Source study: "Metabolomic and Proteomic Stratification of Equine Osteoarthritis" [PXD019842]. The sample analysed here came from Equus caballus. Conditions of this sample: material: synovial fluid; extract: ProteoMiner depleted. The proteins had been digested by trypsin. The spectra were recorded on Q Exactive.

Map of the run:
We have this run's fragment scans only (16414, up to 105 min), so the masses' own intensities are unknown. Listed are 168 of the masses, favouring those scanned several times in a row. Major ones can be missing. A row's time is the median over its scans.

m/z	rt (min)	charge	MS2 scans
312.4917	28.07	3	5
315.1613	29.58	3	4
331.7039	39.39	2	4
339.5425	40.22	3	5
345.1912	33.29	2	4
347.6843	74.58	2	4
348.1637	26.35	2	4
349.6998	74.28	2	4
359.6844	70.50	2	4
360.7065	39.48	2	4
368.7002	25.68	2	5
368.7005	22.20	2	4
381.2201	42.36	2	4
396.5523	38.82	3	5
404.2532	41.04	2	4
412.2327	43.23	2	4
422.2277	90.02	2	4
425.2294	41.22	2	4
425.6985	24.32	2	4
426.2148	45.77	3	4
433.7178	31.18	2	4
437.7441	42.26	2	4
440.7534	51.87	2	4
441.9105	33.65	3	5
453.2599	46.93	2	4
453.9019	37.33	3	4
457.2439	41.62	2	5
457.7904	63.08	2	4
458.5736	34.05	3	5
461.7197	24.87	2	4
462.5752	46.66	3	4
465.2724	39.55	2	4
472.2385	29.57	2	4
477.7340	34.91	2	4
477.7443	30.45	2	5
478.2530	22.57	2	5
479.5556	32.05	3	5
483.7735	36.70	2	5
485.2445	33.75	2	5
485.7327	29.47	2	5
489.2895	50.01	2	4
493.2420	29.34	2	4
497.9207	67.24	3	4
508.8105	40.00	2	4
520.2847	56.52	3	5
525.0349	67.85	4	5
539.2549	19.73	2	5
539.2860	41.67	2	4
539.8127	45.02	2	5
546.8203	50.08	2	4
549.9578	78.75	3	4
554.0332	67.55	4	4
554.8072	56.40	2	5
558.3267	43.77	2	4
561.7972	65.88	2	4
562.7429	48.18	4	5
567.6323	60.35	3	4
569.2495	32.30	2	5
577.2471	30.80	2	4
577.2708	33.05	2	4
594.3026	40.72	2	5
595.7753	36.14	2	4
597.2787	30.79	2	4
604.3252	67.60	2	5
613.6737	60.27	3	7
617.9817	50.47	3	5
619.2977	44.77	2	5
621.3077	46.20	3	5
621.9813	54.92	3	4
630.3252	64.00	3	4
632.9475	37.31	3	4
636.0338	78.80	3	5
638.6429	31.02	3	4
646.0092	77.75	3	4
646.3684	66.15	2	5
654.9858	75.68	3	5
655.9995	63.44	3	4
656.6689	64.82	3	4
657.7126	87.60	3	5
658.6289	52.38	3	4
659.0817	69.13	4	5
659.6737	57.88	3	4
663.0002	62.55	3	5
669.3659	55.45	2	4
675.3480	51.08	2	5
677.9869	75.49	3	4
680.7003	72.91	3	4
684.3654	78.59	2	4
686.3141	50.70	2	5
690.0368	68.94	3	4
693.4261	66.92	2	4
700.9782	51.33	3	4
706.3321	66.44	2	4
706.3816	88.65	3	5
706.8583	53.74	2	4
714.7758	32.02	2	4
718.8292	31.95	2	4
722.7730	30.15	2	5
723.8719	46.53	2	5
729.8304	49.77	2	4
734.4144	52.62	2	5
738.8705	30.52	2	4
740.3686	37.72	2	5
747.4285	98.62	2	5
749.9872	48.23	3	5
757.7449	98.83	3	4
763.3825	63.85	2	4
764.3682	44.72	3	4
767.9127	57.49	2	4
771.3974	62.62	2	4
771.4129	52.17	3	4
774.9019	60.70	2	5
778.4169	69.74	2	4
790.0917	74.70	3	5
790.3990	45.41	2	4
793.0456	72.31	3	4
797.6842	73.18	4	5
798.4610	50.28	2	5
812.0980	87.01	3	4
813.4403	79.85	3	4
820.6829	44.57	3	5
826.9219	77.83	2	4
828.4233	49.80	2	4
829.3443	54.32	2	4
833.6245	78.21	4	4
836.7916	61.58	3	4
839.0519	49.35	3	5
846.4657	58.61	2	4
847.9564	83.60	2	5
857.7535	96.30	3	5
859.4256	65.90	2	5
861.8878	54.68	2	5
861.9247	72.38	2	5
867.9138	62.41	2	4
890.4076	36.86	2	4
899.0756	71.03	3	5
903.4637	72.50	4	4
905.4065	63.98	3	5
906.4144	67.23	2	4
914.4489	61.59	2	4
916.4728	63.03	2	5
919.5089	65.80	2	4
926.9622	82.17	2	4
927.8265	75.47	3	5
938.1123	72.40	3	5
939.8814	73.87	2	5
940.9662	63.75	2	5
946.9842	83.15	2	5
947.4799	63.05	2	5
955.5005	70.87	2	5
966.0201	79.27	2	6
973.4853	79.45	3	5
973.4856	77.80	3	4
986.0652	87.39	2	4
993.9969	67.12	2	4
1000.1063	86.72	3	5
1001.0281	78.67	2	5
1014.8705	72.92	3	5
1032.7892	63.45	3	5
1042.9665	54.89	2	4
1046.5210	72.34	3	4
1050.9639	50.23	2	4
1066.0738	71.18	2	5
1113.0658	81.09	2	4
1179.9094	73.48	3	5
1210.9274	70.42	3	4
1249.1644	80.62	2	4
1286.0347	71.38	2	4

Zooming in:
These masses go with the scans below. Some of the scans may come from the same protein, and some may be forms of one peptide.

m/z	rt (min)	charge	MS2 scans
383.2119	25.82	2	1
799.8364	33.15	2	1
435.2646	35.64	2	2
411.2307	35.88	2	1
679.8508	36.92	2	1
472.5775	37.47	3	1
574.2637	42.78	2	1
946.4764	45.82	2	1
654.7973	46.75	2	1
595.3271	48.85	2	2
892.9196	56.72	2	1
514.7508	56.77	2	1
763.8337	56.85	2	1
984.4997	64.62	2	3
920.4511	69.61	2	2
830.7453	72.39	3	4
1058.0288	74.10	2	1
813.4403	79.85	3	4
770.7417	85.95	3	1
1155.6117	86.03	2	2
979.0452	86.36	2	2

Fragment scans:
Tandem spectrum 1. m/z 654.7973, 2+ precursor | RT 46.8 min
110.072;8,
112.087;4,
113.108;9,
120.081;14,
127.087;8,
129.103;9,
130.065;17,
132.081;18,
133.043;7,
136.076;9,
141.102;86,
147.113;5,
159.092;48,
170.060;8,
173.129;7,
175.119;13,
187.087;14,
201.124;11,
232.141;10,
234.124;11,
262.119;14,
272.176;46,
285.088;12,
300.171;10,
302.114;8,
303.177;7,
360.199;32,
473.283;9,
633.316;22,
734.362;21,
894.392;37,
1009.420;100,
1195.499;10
Candidate: IWDC(+57.02)TC(+57.02)IGAGR
ID confidence: 99%
Protein: Fibronectin (FN1, Q28377)
Explained peaks: 1009.420 (y9); 159.092 (imm W); 272.176 (a2); 894.392 (y8); 360.199 (y4); 633.316 (y6); 734.362 (y7); 175.119 (y1); 1195.499 (y10); 300.171 (b2); 232.141 (y2); 473.283 (y5); 302.114 (WD internal); 303.177 (y3); 133.043 (imm C(cam)); 112.087 (imm R-NH3)

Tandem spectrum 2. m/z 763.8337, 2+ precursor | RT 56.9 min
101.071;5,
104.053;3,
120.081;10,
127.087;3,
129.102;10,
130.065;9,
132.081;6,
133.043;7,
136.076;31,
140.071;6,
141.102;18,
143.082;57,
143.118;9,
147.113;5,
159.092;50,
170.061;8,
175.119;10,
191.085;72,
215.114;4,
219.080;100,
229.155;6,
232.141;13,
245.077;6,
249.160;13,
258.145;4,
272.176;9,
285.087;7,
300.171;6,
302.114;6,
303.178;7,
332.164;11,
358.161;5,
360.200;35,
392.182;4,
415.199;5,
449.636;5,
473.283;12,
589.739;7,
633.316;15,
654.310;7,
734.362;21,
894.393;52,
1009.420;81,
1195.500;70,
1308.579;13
Against scan 1, the neutral mass is about 218.07 Da heavier. The peaks in common include scan 1's y3, y4, y5, y6, y7, y8, y9 and y10.
Candidate: SMIWDC(+57.02)TC(+57.02)IGAGR
ID confidence: 99%
Protein: Fibronectin (FN1, Q28377)
Explained peaks: 219.080 (b2); 1009.420 (y9); 191.085 (a2); 1195.500 (y10); 894.393 (y8); 159.092 (imm W); 360.200 (y4); 734.362 (y7); 633.316 (y6); 232.141 (y2); 1308.579 (y11); 473.283 (y5); 332.164 (b3); 175.119 (y1); 272.176 (IW-CO internal); 589.739 (y10-NH3++); 133.043 (imm C(cam)); 303.178 (y3); 300.171 (IW internal); 302.114 (WD internal); 415.199 (IWD internal); 215.114 (y2-NH3); 104.053 (imm M)

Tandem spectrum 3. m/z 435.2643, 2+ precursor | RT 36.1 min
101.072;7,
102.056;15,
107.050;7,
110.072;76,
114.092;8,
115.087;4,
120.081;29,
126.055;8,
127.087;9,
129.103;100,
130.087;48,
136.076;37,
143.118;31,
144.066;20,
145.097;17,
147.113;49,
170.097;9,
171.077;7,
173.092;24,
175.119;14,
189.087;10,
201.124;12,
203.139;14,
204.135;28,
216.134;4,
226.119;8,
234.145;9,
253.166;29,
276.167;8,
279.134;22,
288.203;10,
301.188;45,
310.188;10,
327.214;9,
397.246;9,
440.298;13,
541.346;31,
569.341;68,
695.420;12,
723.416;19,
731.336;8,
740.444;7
Candidate: (+57.02)-LRLEPGK
ID confidence: 70%
Protein: C4a anaphylatoxin (LOC100059239, A0A9L0R7H5), if the peptide is right
Explained peaks: 129.103 (y1-H2O); 569.341 (b4); 147.113 (y1); 130.087 (y1-NH3); 301.188 (y3); 541.346 (a4); 143.118 (a1); 204.135 (y2); 723.416 (b6); 102.056 (imm E); 440.298 (b3); 695.420 (a6); 310.188 (b2-NH3); 327.214 (b2); 276.167 (b4-H2O++)

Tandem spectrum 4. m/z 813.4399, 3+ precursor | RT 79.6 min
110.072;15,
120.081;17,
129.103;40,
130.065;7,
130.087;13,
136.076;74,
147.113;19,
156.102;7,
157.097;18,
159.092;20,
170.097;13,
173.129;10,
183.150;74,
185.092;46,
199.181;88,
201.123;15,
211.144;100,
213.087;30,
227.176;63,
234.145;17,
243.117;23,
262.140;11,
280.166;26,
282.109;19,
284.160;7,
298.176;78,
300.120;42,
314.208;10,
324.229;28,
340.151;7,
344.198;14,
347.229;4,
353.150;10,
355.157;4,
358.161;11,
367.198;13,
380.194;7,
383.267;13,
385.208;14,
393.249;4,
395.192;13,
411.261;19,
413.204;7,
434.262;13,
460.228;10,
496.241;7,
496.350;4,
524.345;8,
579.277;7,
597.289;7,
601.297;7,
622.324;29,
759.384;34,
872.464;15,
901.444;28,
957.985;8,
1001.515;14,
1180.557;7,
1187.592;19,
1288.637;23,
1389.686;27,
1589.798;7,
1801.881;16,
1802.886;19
Candidate: LLSPLLPDSLTTWEIHGMSLSK
ID confidence: 99%
Protein: C4a anaphylatoxin (LOC100059239, A0A9L0R7H5)
Explained peaks: 199.181 (a2); 298.176 (LSP internal); 227.176 (b2); 300.120 (PDS internal); 129.103 (y1-H2O); 759.384 (y7); 622.324 (y6); 901.444 (y16++); 324.229 (PLL internal); 1389.686 (y12); 280.166 (LSP-H2O internal); 1288.637 (y11); 159.092 (imm W); 147.113 (y1); 1802.886 (y16 isotope); 282.109 (PDS-H2O internal); 1187.592 (y10); 411.261 (b4); 234.145 (y2); 1801.881 (y16); 872.464 (y8); 110.072 (imm H); 1001.515 (y9); 383.267 (a4); 434.262 (y4); 130.087 (y1-NH3); 314.208 (b3); 524.345 (b5); 957.985 (y17++); 1589.798 (y14); 413.204 (LPDS internal); 380.194 (y7++); 496.350 (a5); 393.249 (b4-H2O); 347.229 (y3)

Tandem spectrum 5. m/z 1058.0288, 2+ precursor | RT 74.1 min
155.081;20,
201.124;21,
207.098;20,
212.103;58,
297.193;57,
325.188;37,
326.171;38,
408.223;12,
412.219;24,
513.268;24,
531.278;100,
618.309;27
Candidate: VTASDPLDALGSEGALSPGGLTS
ID confidence: 60%
Protein: C4a anaphylatoxin (LOC100059239, A0A9L0R7H5), if the peptide is right
Explained peaks: 531.278 (y6); 212.103 (PGG internal); 326.171 (DPL internal); 325.188 (PGGL internal); 618.309 (y7); 513.268 (y6-H2O); 201.124 (b2); 155.081 (PG internal); 207.098 (y2)

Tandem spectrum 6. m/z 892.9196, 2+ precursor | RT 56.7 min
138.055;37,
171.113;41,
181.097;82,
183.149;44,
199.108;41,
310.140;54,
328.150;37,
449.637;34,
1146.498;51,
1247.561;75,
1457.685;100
Candidate: PTEPLTTFSQFGSC(+57.02)GR
ID confidence: 90%
Protein: Factor VII-activating protease (HABP2, A0A5F5PJC3)
Explained peaks: 1457.685 (y13); 181.097 (b2-H2O); 310.140 (b3-H2O); 1146.498 (y10); 199.108 (b2); 171.113 (a2); 328.150 (b3)

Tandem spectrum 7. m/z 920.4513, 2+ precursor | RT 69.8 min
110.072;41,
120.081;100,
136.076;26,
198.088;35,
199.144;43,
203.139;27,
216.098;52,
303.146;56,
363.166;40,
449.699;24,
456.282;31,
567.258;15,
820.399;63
Candidate: NTFAEVTGLSPGVTYHF
ID confidence: 90%
Protein: Fibronectin (FN1, Q28377)
Explained peaks: 120.081 (imm F); 303.146 (y2); 216.098 (b2); 110.072 (imm H); 363.166 (b3); 198.088 (b2-H2O); 136.076 (imm Y); 567.258 (y4)

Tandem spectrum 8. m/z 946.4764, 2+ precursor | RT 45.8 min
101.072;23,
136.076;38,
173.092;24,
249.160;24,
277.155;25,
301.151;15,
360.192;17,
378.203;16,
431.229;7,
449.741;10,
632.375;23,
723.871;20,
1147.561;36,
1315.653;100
Candidate: YLTAQPAPSSEDLSVASR
ID confidence: 90%
Protein: Pregnancy zone protein (LOC100061763, F6REX3)
Explained peaks: 1315.653 (y13); 136.076 (imm Y); 1147.561 (y11); 277.155 (b2); 249.160 (a2); 173.092 (TA internal); 632.375 (y6); 101.072 (imm Q); 360.192 (b3-H2O); 378.203 (b3); 301.151 (TAQ internal); 431.229 (b4-H2O)

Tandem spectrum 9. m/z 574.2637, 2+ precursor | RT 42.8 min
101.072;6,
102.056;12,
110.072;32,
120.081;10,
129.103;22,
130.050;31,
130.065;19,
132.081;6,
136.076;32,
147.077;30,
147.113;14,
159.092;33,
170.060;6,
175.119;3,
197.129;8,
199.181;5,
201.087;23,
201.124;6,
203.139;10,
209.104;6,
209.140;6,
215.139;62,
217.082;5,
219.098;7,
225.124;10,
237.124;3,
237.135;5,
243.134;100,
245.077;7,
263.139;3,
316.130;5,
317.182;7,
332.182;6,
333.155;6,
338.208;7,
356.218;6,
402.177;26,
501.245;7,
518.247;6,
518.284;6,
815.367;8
Candidate: TYHVGEQWQ
ID confidence: 98%
Protein: Fibronectin (FN1, Q28377)
Explained peaks: 159.092 (imm W); 110.072 (imm H); 136.076 (imm Y); 130.050 (y1-NH3); 147.077 (y1); 402.177 (b3); 102.056 (imm E); 815.367 (b7); 501.245 (b4); 101.072 (imm Q); 333.155 (y2); 316.130 (y2-NH3); 237.124 (a2)

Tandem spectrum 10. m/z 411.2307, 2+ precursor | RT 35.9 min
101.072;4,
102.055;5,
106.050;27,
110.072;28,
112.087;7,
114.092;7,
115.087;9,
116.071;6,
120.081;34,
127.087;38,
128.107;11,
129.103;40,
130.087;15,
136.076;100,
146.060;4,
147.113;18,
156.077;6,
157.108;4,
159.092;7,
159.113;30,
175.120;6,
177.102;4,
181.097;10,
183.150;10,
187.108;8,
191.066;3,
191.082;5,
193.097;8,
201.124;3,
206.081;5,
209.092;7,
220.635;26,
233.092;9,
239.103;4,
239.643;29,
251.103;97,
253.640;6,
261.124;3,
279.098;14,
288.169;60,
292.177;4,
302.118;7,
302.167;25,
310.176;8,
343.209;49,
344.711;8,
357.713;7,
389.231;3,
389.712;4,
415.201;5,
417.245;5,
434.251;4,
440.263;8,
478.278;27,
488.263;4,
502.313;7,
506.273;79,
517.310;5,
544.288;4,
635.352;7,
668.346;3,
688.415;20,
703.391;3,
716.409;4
Candidate: SVRYPIS
ID confidence: 85%
Protein: Aggrecan core protein (ACAN, F7C3C6)
Explained peaks: 136.076 (imm Y); 506.273 (b4); 343.209 (b3); 159.113 (a2); 106.050 (y1); 478.278 (a4); 302.167 (b5++); 688.415 (a6); 187.108 (b2); 112.087 (imm R-NH3); 635.352 (y5); 253.640 (b4++); 488.263 (b4-H2O); 716.409 (b6); 201.124 (y2-H2O)

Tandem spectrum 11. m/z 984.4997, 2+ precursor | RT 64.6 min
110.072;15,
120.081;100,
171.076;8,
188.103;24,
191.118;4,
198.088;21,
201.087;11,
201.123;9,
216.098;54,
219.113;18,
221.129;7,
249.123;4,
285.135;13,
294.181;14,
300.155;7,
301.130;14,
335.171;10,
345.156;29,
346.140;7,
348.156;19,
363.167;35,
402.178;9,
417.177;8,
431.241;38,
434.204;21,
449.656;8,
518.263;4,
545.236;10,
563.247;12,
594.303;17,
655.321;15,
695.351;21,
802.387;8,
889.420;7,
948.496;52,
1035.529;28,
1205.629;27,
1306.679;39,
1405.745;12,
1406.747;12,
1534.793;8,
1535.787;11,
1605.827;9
Compared with scan 7, the neutral mass is about 128.10 Da heavier. Shared peaks include scan 7's b2 and b3. Moved by the same mass: scan 7's y2 to 431.241 (y3 here), y4 to 695.351 (y5 here).
Candidate: NTFAEVTGLSPGVTYHFK
ID confidence: 99%
Protein: Fibronectin (FN1, Q28377)
Explained peaks: 120.081 (imm F); 216.098 (b2); 948.496 (y8); 1306.679 (y12); 431.241 (y3); 363.167 (b3); 345.156 (b3-H2O); 1035.529 (y9); 1205.629 (y11); 188.103 (a2); 695.351 (y5); 434.204 (b4); 198.088 (b2-H2O); 348.156 (FAE internal); 219.113 (FA internal); 594.303 (y4); 655.321 (PGVTYH internal); 110.072 (imm H); 301.130 (YH internal); 294.181 (y2); 285.135 (HF internal); 1406.747 (y13 isotope); 563.247 (b5); 1405.745 (y13); 201.087 (AE internal); 1535.787 (y14 isotope); 545.236 (b5-H2O); 335.171 (a3); 402.178 (TYH internal); 201.123 (VT internal); 1605.827 (y15); 417.177 (b4-NH3); 1534.793 (y14); 300.155 (AEV internal); 346.140 (b3-NH3); 221.129 (TF-CO internal); 249.123 (TF internal); 191.118 (FA-CO internal); 518.263 (y9++)

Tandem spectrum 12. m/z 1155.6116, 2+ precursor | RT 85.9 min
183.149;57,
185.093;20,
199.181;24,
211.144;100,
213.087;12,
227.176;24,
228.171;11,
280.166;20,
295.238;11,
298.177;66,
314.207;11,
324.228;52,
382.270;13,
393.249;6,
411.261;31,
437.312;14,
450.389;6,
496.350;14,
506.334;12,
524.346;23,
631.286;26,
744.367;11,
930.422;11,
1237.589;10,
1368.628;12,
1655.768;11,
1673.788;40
Relative to scan 4, this peptide measures about 128.09 Da lighter. Shared peaks include scan 4's b2, b3, b4 and b5. Moved by the same mass: that scan's y7 to 631.286 (y6 here), y8 to 744.367 (y7 here), y16 to 1673.788 (y15 here).
Candidate: LLSPLLPDSLTTWEIHGMSLS
ID confidence: 90%
Protein: C4a anaphylatoxin (LOC100059239, A0A9L0R7H5)
Explained peaks: 298.177 (LSP internal); 324.228 (PLL internal); 1673.788 (y15); 411.261 (b4); 631.286 (y6); 199.181 (a2); 227.176 (b2); 524.346 (b5); 280.166 (LSP-H2O internal); 496.350 (a5); 506.334 (b5-H2O); 744.367 (y7); 314.207 (b3); 1655.768 (y15-H2O); 393.249 (b4-H2O)

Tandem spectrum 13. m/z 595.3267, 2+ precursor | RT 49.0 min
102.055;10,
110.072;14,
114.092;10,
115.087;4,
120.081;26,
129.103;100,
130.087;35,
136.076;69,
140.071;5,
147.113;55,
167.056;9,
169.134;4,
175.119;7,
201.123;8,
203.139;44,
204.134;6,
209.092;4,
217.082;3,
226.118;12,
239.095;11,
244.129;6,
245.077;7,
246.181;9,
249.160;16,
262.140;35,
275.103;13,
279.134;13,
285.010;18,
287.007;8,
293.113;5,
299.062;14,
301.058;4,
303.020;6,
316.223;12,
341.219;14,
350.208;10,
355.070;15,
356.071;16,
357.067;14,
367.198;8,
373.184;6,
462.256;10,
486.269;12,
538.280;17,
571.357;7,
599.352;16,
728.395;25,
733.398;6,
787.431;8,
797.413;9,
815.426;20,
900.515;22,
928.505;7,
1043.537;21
Candidate: RSELLESLDK
ID confidence: 99%
Protein: Pregnancy zone protein (LOC100061763, F6REX3)
Explained peaks: 129.103 (y1-H2O); 147.113 (y1); 130.087 (y1-NH3); 262.140 (y2); 728.395 (b6); 900.515 (a8); 1043.537 (b9); 815.426 (b7); 599.352 (b5); 486.269 (b4); 102.055 (imm E); 462.256 (y4); 797.413 (b7-H2O); 787.431 (a7); 571.357 (a5); 928.505 (b8); 244.129 (y2-H2O); 373.184 (b3)

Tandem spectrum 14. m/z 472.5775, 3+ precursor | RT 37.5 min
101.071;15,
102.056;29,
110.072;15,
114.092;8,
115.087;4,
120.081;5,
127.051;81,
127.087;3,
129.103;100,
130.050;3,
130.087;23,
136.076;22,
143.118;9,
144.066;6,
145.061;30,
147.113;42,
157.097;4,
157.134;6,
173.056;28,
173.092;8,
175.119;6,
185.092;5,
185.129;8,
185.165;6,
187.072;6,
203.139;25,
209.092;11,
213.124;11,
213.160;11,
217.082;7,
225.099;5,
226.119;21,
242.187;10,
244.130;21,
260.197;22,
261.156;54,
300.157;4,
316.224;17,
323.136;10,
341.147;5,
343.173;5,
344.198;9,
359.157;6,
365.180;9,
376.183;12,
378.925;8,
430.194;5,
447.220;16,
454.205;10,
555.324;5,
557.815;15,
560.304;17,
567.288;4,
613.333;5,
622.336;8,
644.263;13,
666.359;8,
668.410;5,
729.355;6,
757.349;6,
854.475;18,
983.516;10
Candidate: GDEGERIVLADNK
ID confidence: 99%
Protein: Joining chain of multimeric IgA and IgM (A0A9L0RV55)
Explained peaks: 129.103 (y1-H2O); 261.156 (y2); 147.113 (y1); 145.061 (a2); 102.056 (imm E); 173.056 (b2); 130.087 (y1-NH3); 244.130 (y2-NH3); 560.304 (y5); 447.220 (y4); 557.815 (y10++); 644.263 (b6); 376.183 (y3); 622.336 (y11++); 729.355 (a7); 359.157 (y3-NH3); 757.349 (b7); 343.173 (GER internal); 613.333 (y11-H2O++); 430.194 (y4-NH3); 300.157 (LAD internal)

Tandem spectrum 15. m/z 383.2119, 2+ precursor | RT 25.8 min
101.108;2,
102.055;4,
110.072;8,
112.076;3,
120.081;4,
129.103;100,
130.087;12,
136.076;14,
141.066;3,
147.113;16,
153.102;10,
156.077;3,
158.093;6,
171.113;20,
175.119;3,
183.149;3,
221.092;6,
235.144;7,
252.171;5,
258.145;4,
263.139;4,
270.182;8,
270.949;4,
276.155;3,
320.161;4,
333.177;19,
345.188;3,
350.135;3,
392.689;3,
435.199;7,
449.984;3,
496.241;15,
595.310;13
Candidate: GIVYGEK
ID confidence: 99%
Protein: Ig-like domain-containing protein (A0A3Q2HLE8)
Explained peaks: 129.103 (y1-H2O); 171.113 (b2); 333.177 (y3); 147.113 (y1); 496.241 (y4); 136.076 (imm Y); 595.310 (y5); 130.087 (y1-NH3); 153.102 (b2-H2O); 270.182 (b3); 235.144 (VY-CO internal); 221.092 (YG internal); 252.171 (b3-H2O); 258.145 (y2-H2O); 320.161 (VYG internal); 263.139 (VY internal); 102.055 (imm E); 350.135 (YGE internal); 276.155 (y2); 101.108 (imm K)

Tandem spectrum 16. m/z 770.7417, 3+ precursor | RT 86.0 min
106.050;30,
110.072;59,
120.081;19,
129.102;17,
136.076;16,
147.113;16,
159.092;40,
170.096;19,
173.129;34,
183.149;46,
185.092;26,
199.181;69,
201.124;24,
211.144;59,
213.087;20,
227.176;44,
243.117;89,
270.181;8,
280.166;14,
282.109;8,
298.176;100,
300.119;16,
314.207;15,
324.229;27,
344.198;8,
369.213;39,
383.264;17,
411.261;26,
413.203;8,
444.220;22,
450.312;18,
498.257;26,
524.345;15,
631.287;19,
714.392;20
Same neutral mass as scan 12, at another charge and at about the same time. Shared peaks include that scan's b2, b3, b4, b5 and y6.
Candidate: LLSPLLPDSLTTWEIHGMSLS
ID confidence: 85%
Protein: C4a anaphylatoxin (LOC100059239, A0A9L0R7H5)
Explained peaks: 298.176 (LSP internal); 199.181 (a2); 110.072 (imm H); 227.176 (b2); 159.092 (imm W); 106.050 (y1); 324.229 (PLL internal); 411.261 (b4); 201.124 (y2-H2O); 631.287 (y6); 383.264 (a4); 300.119 (PDS internal); 524.345 (b5); 314.207 (b3); 280.166 (LSP-H2O internal); 282.109 (PDS-H2O internal); 413.203 (LPDS internal)

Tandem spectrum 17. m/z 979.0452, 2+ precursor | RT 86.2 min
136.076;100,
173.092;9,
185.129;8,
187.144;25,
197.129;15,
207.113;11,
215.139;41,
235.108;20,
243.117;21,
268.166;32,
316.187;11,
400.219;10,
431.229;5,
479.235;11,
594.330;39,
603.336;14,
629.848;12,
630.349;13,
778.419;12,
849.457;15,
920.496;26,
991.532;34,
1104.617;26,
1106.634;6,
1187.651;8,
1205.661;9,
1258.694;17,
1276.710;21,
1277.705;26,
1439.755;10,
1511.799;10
Candidate: ASAGLLGAHAAAITAYALTLT
ID confidence: 90%
Protein: C4a anaphylatoxin (LOC100059239, A0A9L0R7H5)
Explained peaks: 136.076 (imm Y); 215.139 (y2-H2O); 594.330 (b14-H2O++); 991.532 (b12); 920.496 (b11); 1104.617 (b13); 1277.705 (b15 isotope); 1276.710 (b15); 235.108 (AY internal); 1258.694 (b15-H2O); 849.457 (b10); 603.336 (b14++); 630.349 (b15-H2O++ isotope); 778.419 (b9); 629.848 (b15-H2O++); 207.113 (AY-CO internal); 316.187 (y3-H2O); 400.219 (b5); 1439.755 (b16); 173.092 (TA internal); 1205.661 (b14); 185.129 (AI internal); 1187.651 (b14-H2O)

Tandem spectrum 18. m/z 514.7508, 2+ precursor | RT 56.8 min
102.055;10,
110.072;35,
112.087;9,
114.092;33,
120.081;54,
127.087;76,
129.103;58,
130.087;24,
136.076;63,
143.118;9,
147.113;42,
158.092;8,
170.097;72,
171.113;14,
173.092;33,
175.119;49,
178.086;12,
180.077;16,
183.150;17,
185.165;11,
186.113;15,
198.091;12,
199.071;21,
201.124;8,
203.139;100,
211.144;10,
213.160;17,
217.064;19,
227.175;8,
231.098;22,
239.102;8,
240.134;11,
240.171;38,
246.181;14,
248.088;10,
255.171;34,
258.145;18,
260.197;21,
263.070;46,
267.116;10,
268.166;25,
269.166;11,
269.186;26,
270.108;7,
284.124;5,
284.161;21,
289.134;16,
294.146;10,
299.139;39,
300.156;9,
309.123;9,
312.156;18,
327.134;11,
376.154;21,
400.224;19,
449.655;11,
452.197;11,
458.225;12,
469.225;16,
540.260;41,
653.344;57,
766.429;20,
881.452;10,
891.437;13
Candidate: M(+15.99)DILAYMR
ID confidence: 99%
Protein: Glutathione peroxidase (GPX3, A0A9L0SW24)
Explained peaks: 136.076 (imm Y); 653.344 (y5); 175.119 (y1); 263.070 (b2); 540.260 (y4); 376.154 (b3); 199.071 (b2-CH4SO); 766.429 (y6); 312.156 (b3-CH4SO); 289.134 (y2-NH3); 469.225 (y3); 452.197 (y3-NH3); 881.452 (y7); 112.087 (imm R-NH3); 158.092 (y1-NH3)

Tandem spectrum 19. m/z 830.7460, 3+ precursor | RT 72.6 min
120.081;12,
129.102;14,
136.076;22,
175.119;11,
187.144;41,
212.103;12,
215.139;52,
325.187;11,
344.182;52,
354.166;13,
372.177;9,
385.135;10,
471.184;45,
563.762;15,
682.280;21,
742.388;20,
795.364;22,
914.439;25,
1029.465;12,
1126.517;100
Candidate: TLEIPGNSDPNIIPDGDFSSFVR
ID confidence: 90%
Protein: C4a anaphylatoxin (LOC100059239, A0A9L0R7H5)
Explained peaks: 1126.517 (y10); 215.139 (b2); 344.182 (b3); 471.184 (PGNSD internal); 187.144 (a2); 914.439 (y8); 742.388 (y6); 563.762 (y10++); 1029.465 (y9); 212.103 (PN internal); 120.081 (imm F); 325.187 (PNI internal); 175.119 (y1); 385.135 (PDGD internal)

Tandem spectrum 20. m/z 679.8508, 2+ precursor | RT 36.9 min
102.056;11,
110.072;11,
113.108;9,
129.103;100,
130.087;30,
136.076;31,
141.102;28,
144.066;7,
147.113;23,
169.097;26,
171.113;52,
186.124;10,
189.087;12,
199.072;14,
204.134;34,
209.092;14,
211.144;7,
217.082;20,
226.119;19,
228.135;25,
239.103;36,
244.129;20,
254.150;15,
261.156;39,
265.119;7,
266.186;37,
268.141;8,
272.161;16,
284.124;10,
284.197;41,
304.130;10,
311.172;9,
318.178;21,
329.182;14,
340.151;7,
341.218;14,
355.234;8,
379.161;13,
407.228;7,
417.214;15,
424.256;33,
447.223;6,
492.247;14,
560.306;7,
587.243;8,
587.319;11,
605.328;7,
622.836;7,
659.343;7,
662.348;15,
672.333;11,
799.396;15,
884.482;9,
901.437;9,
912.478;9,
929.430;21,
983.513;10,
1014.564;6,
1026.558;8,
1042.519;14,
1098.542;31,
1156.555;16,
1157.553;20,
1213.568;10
Compared with scan 14, this peptide measures about 57.02 Da lighter. Shared peaks include that scan's y1, y2, y4 and y5. Shifted by that mass: scan 14's b6 to 587.243 (b5 here).
Candidate: DEGERIVLADNK
ID confidence: 99%
Protein: Joining chain of multimeric IgA and IgM (A0A9L0RV55)
Explained peaks: 129.103 (y1-H2O); 261.156 (y2); 1098.542 (b10); 130.087 (y1-NH3); 147.113 (y1); 244.129 (y2-NH3); 217.082 (a2); 799.396 (b7); 102.056 (imm E); 983.513 (b9); 912.478 (b8); 884.482 (a8); 587.243 (b5); 560.306 (y5); 447.223 (y4)

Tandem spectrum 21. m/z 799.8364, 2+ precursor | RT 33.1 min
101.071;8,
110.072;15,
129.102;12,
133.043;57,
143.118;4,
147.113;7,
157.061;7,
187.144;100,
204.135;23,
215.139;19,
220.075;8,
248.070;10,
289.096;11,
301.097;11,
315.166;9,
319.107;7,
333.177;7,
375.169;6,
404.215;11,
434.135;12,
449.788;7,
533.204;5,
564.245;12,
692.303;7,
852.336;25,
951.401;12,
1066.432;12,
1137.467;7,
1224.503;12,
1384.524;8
Candidate: TLC(+57.02)SADVC(+57.02)QC(+57.02)AEGK
ID confidence: 99%
Protein: C4a anaphylatoxin (LOC100059239, A0A9L0R7H5)
Explained peaks: 187.144 (a2); 133.043 (imm C(cam)); 852.336 (y7); 204.135 (y2); 215.139 (b2); 129.102 (y1-H2O); 951.401 (y8); 1224.503 (y11); 434.135 (C(+57.02)SAD internal); 564.245 (y5); 1066.432 (y9); 404.215 (y4); 301.097 (C(+57.02)SA-H2O internal); 289.096 (C(+57.02)Q internal); 248.070 (C(+57.02)S internal); 315.166 (y3-H2O); 1384.524 (y12); 101.071 (imm Q); 220.075 (C(+57.02)S-CO internal); 1137.467 (y10); 333.177 (y3); 692.303 (y6); 319.107 (C(+57.02)SA internal); 147.113 (y1); 375.169 (b3)

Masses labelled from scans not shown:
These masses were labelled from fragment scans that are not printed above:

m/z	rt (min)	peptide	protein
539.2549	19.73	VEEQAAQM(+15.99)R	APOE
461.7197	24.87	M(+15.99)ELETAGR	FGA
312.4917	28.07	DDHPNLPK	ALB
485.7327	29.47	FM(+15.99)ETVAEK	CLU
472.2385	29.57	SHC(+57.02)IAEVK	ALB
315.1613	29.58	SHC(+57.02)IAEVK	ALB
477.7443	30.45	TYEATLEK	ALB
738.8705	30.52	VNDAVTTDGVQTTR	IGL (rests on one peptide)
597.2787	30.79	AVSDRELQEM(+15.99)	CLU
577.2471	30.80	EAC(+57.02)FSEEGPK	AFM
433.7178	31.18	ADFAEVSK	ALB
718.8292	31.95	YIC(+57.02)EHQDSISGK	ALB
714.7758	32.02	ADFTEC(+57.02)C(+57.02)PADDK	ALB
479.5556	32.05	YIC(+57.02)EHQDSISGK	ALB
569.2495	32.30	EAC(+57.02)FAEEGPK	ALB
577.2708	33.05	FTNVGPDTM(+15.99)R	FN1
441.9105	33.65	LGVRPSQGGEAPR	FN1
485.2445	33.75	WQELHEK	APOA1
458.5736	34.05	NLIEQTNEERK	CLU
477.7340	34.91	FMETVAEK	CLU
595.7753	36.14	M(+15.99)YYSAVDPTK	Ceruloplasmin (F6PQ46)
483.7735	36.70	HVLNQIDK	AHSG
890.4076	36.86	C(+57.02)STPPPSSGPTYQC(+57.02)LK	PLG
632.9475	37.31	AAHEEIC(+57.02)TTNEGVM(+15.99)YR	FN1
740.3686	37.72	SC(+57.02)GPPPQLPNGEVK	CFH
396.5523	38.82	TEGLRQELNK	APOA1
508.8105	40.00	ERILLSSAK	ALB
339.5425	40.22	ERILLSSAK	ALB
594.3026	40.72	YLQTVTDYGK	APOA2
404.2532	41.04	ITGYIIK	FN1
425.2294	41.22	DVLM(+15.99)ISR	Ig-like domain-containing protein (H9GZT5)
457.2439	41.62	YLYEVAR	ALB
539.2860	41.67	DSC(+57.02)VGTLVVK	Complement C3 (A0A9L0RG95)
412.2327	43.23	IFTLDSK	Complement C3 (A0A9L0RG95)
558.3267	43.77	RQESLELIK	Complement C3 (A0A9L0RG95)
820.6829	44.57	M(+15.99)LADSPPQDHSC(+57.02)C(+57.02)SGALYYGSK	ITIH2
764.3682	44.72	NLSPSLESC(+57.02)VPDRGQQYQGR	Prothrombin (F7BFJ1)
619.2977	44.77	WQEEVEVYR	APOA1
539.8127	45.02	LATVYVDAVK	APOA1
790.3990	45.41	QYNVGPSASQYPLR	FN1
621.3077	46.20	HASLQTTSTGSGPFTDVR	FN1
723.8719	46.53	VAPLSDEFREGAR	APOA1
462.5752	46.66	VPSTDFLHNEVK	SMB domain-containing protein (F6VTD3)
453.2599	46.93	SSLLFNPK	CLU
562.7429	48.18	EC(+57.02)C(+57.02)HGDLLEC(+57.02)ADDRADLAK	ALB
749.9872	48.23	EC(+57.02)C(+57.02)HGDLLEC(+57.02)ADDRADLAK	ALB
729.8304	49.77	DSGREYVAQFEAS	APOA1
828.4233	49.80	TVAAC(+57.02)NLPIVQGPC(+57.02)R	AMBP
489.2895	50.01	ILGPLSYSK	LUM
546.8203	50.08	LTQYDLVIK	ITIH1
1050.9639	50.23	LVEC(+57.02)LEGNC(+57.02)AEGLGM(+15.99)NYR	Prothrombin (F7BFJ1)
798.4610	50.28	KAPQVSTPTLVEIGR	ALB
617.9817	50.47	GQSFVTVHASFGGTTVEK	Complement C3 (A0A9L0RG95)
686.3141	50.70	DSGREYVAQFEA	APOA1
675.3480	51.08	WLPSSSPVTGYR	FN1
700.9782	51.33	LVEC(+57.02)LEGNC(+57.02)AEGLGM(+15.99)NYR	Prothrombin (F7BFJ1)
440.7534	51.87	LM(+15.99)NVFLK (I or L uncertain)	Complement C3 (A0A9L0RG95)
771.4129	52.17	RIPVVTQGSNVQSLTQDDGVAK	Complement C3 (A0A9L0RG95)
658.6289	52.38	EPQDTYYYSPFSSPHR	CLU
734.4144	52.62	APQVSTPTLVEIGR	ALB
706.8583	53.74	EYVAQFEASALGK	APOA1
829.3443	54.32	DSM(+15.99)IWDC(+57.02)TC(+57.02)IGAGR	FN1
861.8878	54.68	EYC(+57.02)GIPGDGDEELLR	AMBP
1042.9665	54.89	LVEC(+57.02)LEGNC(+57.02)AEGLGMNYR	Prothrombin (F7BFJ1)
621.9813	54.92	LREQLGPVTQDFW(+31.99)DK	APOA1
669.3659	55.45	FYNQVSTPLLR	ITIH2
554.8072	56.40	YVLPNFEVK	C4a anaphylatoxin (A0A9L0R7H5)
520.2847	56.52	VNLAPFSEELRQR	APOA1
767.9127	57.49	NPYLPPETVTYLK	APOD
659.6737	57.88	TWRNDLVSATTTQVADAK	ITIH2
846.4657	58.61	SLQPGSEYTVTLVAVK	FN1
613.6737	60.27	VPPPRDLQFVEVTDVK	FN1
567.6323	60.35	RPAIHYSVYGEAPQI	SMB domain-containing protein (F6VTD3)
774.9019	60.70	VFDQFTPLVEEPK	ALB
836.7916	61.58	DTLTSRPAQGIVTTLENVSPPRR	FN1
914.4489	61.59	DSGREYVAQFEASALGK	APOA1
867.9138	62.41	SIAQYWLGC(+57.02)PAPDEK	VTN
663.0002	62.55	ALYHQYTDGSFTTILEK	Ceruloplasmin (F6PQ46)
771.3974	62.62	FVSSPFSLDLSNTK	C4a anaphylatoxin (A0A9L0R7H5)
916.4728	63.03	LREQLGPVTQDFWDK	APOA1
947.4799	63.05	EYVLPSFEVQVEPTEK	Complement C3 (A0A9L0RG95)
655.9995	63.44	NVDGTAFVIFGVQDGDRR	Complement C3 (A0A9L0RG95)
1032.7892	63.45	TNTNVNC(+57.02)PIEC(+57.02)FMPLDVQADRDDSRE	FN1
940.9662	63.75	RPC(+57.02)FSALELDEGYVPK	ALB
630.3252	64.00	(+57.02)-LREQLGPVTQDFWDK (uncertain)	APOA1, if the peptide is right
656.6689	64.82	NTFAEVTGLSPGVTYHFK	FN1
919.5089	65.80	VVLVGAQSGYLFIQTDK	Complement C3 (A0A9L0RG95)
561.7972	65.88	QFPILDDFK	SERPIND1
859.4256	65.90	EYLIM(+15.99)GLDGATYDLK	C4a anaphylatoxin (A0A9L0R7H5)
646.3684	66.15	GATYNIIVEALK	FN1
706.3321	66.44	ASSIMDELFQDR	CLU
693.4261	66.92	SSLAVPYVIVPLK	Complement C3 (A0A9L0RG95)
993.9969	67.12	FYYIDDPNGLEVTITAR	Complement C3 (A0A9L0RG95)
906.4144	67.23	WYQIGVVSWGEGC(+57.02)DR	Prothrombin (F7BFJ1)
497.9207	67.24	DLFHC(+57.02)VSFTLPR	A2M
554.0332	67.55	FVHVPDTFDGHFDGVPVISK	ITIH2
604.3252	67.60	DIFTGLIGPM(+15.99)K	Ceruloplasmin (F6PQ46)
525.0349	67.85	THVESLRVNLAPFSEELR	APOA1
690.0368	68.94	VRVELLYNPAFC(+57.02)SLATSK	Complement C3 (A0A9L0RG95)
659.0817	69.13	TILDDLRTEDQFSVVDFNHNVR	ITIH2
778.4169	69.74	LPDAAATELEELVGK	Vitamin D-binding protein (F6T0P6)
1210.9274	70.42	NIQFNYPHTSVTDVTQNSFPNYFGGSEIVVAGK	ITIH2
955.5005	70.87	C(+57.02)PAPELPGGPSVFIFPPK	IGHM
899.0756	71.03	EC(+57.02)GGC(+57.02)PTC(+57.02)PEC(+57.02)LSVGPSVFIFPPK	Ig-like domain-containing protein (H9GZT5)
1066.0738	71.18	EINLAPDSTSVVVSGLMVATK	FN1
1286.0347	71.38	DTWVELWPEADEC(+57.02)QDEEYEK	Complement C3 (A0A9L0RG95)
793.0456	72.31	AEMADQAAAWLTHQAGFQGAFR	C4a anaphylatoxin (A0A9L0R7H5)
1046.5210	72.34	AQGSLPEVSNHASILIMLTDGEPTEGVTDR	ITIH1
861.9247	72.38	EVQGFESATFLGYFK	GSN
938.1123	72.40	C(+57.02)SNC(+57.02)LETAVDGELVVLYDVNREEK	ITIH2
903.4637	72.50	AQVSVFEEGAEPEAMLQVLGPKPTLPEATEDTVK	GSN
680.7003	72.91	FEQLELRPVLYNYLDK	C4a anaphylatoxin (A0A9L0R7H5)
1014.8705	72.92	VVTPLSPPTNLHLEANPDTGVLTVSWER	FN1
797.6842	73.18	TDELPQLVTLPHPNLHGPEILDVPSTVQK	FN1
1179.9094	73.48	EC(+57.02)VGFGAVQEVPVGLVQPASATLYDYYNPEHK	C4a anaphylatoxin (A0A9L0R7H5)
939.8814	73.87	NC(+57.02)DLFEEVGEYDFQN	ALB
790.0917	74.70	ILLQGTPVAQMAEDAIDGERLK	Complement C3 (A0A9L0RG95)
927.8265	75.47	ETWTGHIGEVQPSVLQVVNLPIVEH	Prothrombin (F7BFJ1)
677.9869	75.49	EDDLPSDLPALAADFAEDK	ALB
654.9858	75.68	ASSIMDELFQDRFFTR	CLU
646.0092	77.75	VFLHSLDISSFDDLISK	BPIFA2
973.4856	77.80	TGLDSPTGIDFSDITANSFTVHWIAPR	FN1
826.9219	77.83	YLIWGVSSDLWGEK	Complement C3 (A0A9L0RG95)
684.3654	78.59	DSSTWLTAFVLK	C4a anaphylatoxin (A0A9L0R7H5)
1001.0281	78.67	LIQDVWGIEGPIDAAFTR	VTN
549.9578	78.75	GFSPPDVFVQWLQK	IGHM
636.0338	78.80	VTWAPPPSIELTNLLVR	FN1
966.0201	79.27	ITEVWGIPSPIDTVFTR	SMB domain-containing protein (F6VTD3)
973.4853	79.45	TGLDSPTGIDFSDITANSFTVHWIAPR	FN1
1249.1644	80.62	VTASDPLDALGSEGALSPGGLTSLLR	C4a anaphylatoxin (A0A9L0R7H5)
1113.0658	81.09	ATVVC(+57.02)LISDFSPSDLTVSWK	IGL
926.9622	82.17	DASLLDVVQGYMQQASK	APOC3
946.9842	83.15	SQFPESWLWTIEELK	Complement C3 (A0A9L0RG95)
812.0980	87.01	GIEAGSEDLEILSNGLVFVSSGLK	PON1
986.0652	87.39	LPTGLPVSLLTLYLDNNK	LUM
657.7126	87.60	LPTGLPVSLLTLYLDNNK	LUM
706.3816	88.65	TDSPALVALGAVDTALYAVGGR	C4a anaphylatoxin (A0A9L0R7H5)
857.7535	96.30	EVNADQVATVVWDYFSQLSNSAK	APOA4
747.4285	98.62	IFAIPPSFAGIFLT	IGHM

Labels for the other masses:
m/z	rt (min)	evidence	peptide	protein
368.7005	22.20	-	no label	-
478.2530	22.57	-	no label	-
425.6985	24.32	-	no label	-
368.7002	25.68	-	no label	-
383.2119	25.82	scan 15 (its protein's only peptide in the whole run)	GIVYGEK	Ig-like domain-containing protein (A0A3Q2HLE8) (rests on one peptide)
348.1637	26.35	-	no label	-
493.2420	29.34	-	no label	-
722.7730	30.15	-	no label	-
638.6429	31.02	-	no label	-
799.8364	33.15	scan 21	TLC(+57.02)SADVC(+57.02)QC(+57.02)AEGK	C4a anaphylatoxin (A0A9L0R7H5)
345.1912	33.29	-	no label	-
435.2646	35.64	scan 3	(+57.02)-LRLEPGK (uncertain)	C4a anaphylatoxin (A0A9L0R7H5), if the peptide is right
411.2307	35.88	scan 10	SVRYPIS	ACAN
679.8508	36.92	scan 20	DEGERIVLADNK	Joining chain of multimeric IgA and IgM (A0A9L0RV55)
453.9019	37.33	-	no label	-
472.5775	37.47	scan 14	GDEGERIVLADNK	Joining chain of multimeric IgA and IgM (A0A9L0RV55)
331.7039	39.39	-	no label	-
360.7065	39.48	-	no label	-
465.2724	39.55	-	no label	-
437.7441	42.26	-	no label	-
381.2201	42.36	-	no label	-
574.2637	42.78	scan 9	TYHVGEQWQ	FN1
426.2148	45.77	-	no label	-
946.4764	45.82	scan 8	YLTAQPAPSSEDLSVASR	Pregnancy zone protein (F6REX3)
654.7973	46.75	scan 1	IWDC(+57.02)TC(+57.02)IGAGR	FN1
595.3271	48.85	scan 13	RSELLESLDK	Pregnancy zone protein (F6REX3)
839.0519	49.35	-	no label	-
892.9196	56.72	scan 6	PTEPLTTFSQFGSC(+57.02)GR	HABP2
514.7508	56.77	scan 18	M(+15.99)DILAYMR	GPX3
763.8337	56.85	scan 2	SMIWDC(+57.02)TC(+57.02)IGAGR	FN1
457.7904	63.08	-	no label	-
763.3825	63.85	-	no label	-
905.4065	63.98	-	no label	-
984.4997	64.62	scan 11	NTFAEVTGLSPGVTYHFK	FN1
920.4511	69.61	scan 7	NTFAEVTGLSPGVTYHF	FN1
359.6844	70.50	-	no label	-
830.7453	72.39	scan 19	TLEIPGNSDPNIIPDGDFSSFVR	C4a anaphylatoxin (A0A9L0R7H5)
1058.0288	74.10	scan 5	VTASDPLDALGSEGALSPGGLTS (uncertain)	C4a anaphylatoxin (A0A9L0R7H5), if the peptide is right
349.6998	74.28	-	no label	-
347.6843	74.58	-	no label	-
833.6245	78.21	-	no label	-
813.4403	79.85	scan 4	LLSPLLPDSLTTWEIHGMSLSK	C4a anaphylatoxin (A0A9L0R7H5)
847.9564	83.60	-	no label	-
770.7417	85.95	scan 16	LLSPLLPDSLTTWEIHGMSLS	C4a anaphylatoxin (A0A9L0R7H5)
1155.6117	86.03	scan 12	LLSPLLPDSLTTWEIHGMSLS	C4a anaphylatoxin (A0A9L0R7H5)
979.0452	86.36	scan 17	ASAGLLGAHAAAITAYALTLT	C4a anaphylatoxin (A0A9L0R7H5)
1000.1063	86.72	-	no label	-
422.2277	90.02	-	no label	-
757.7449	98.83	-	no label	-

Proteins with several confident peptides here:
- Scans 1, 2, 7, 9 and 11: 5 peptides of Fibronectin (FN1, Q28377). These scans cover residues 118-130, 959-976 and 2392-2400 of its 2477 residues.
- Scans 4, 12, 16, 17, 19 and 21: 5 peptides of C4a anaphylatoxin (LOC100059239, A0A9L0R7H5). These scans cover residues 794-815, 957-979, 1183-1203 and 1581-1594 of its 1744 residues. Scans 3 and 5 may belong here too.
- Scans 8 and 13: 2 peptides of Pregnancy zone protein (LOC100061763, F6REX3). These scans cover residues 1168-1177 and 1221-1238 of its 1477 residues.
- Scans 14 and 20: 2 peptides of Joining chain of multimeric IgA and IgM (A0A9L0RV55). These scans cover residues 216-228 of its 351 residues.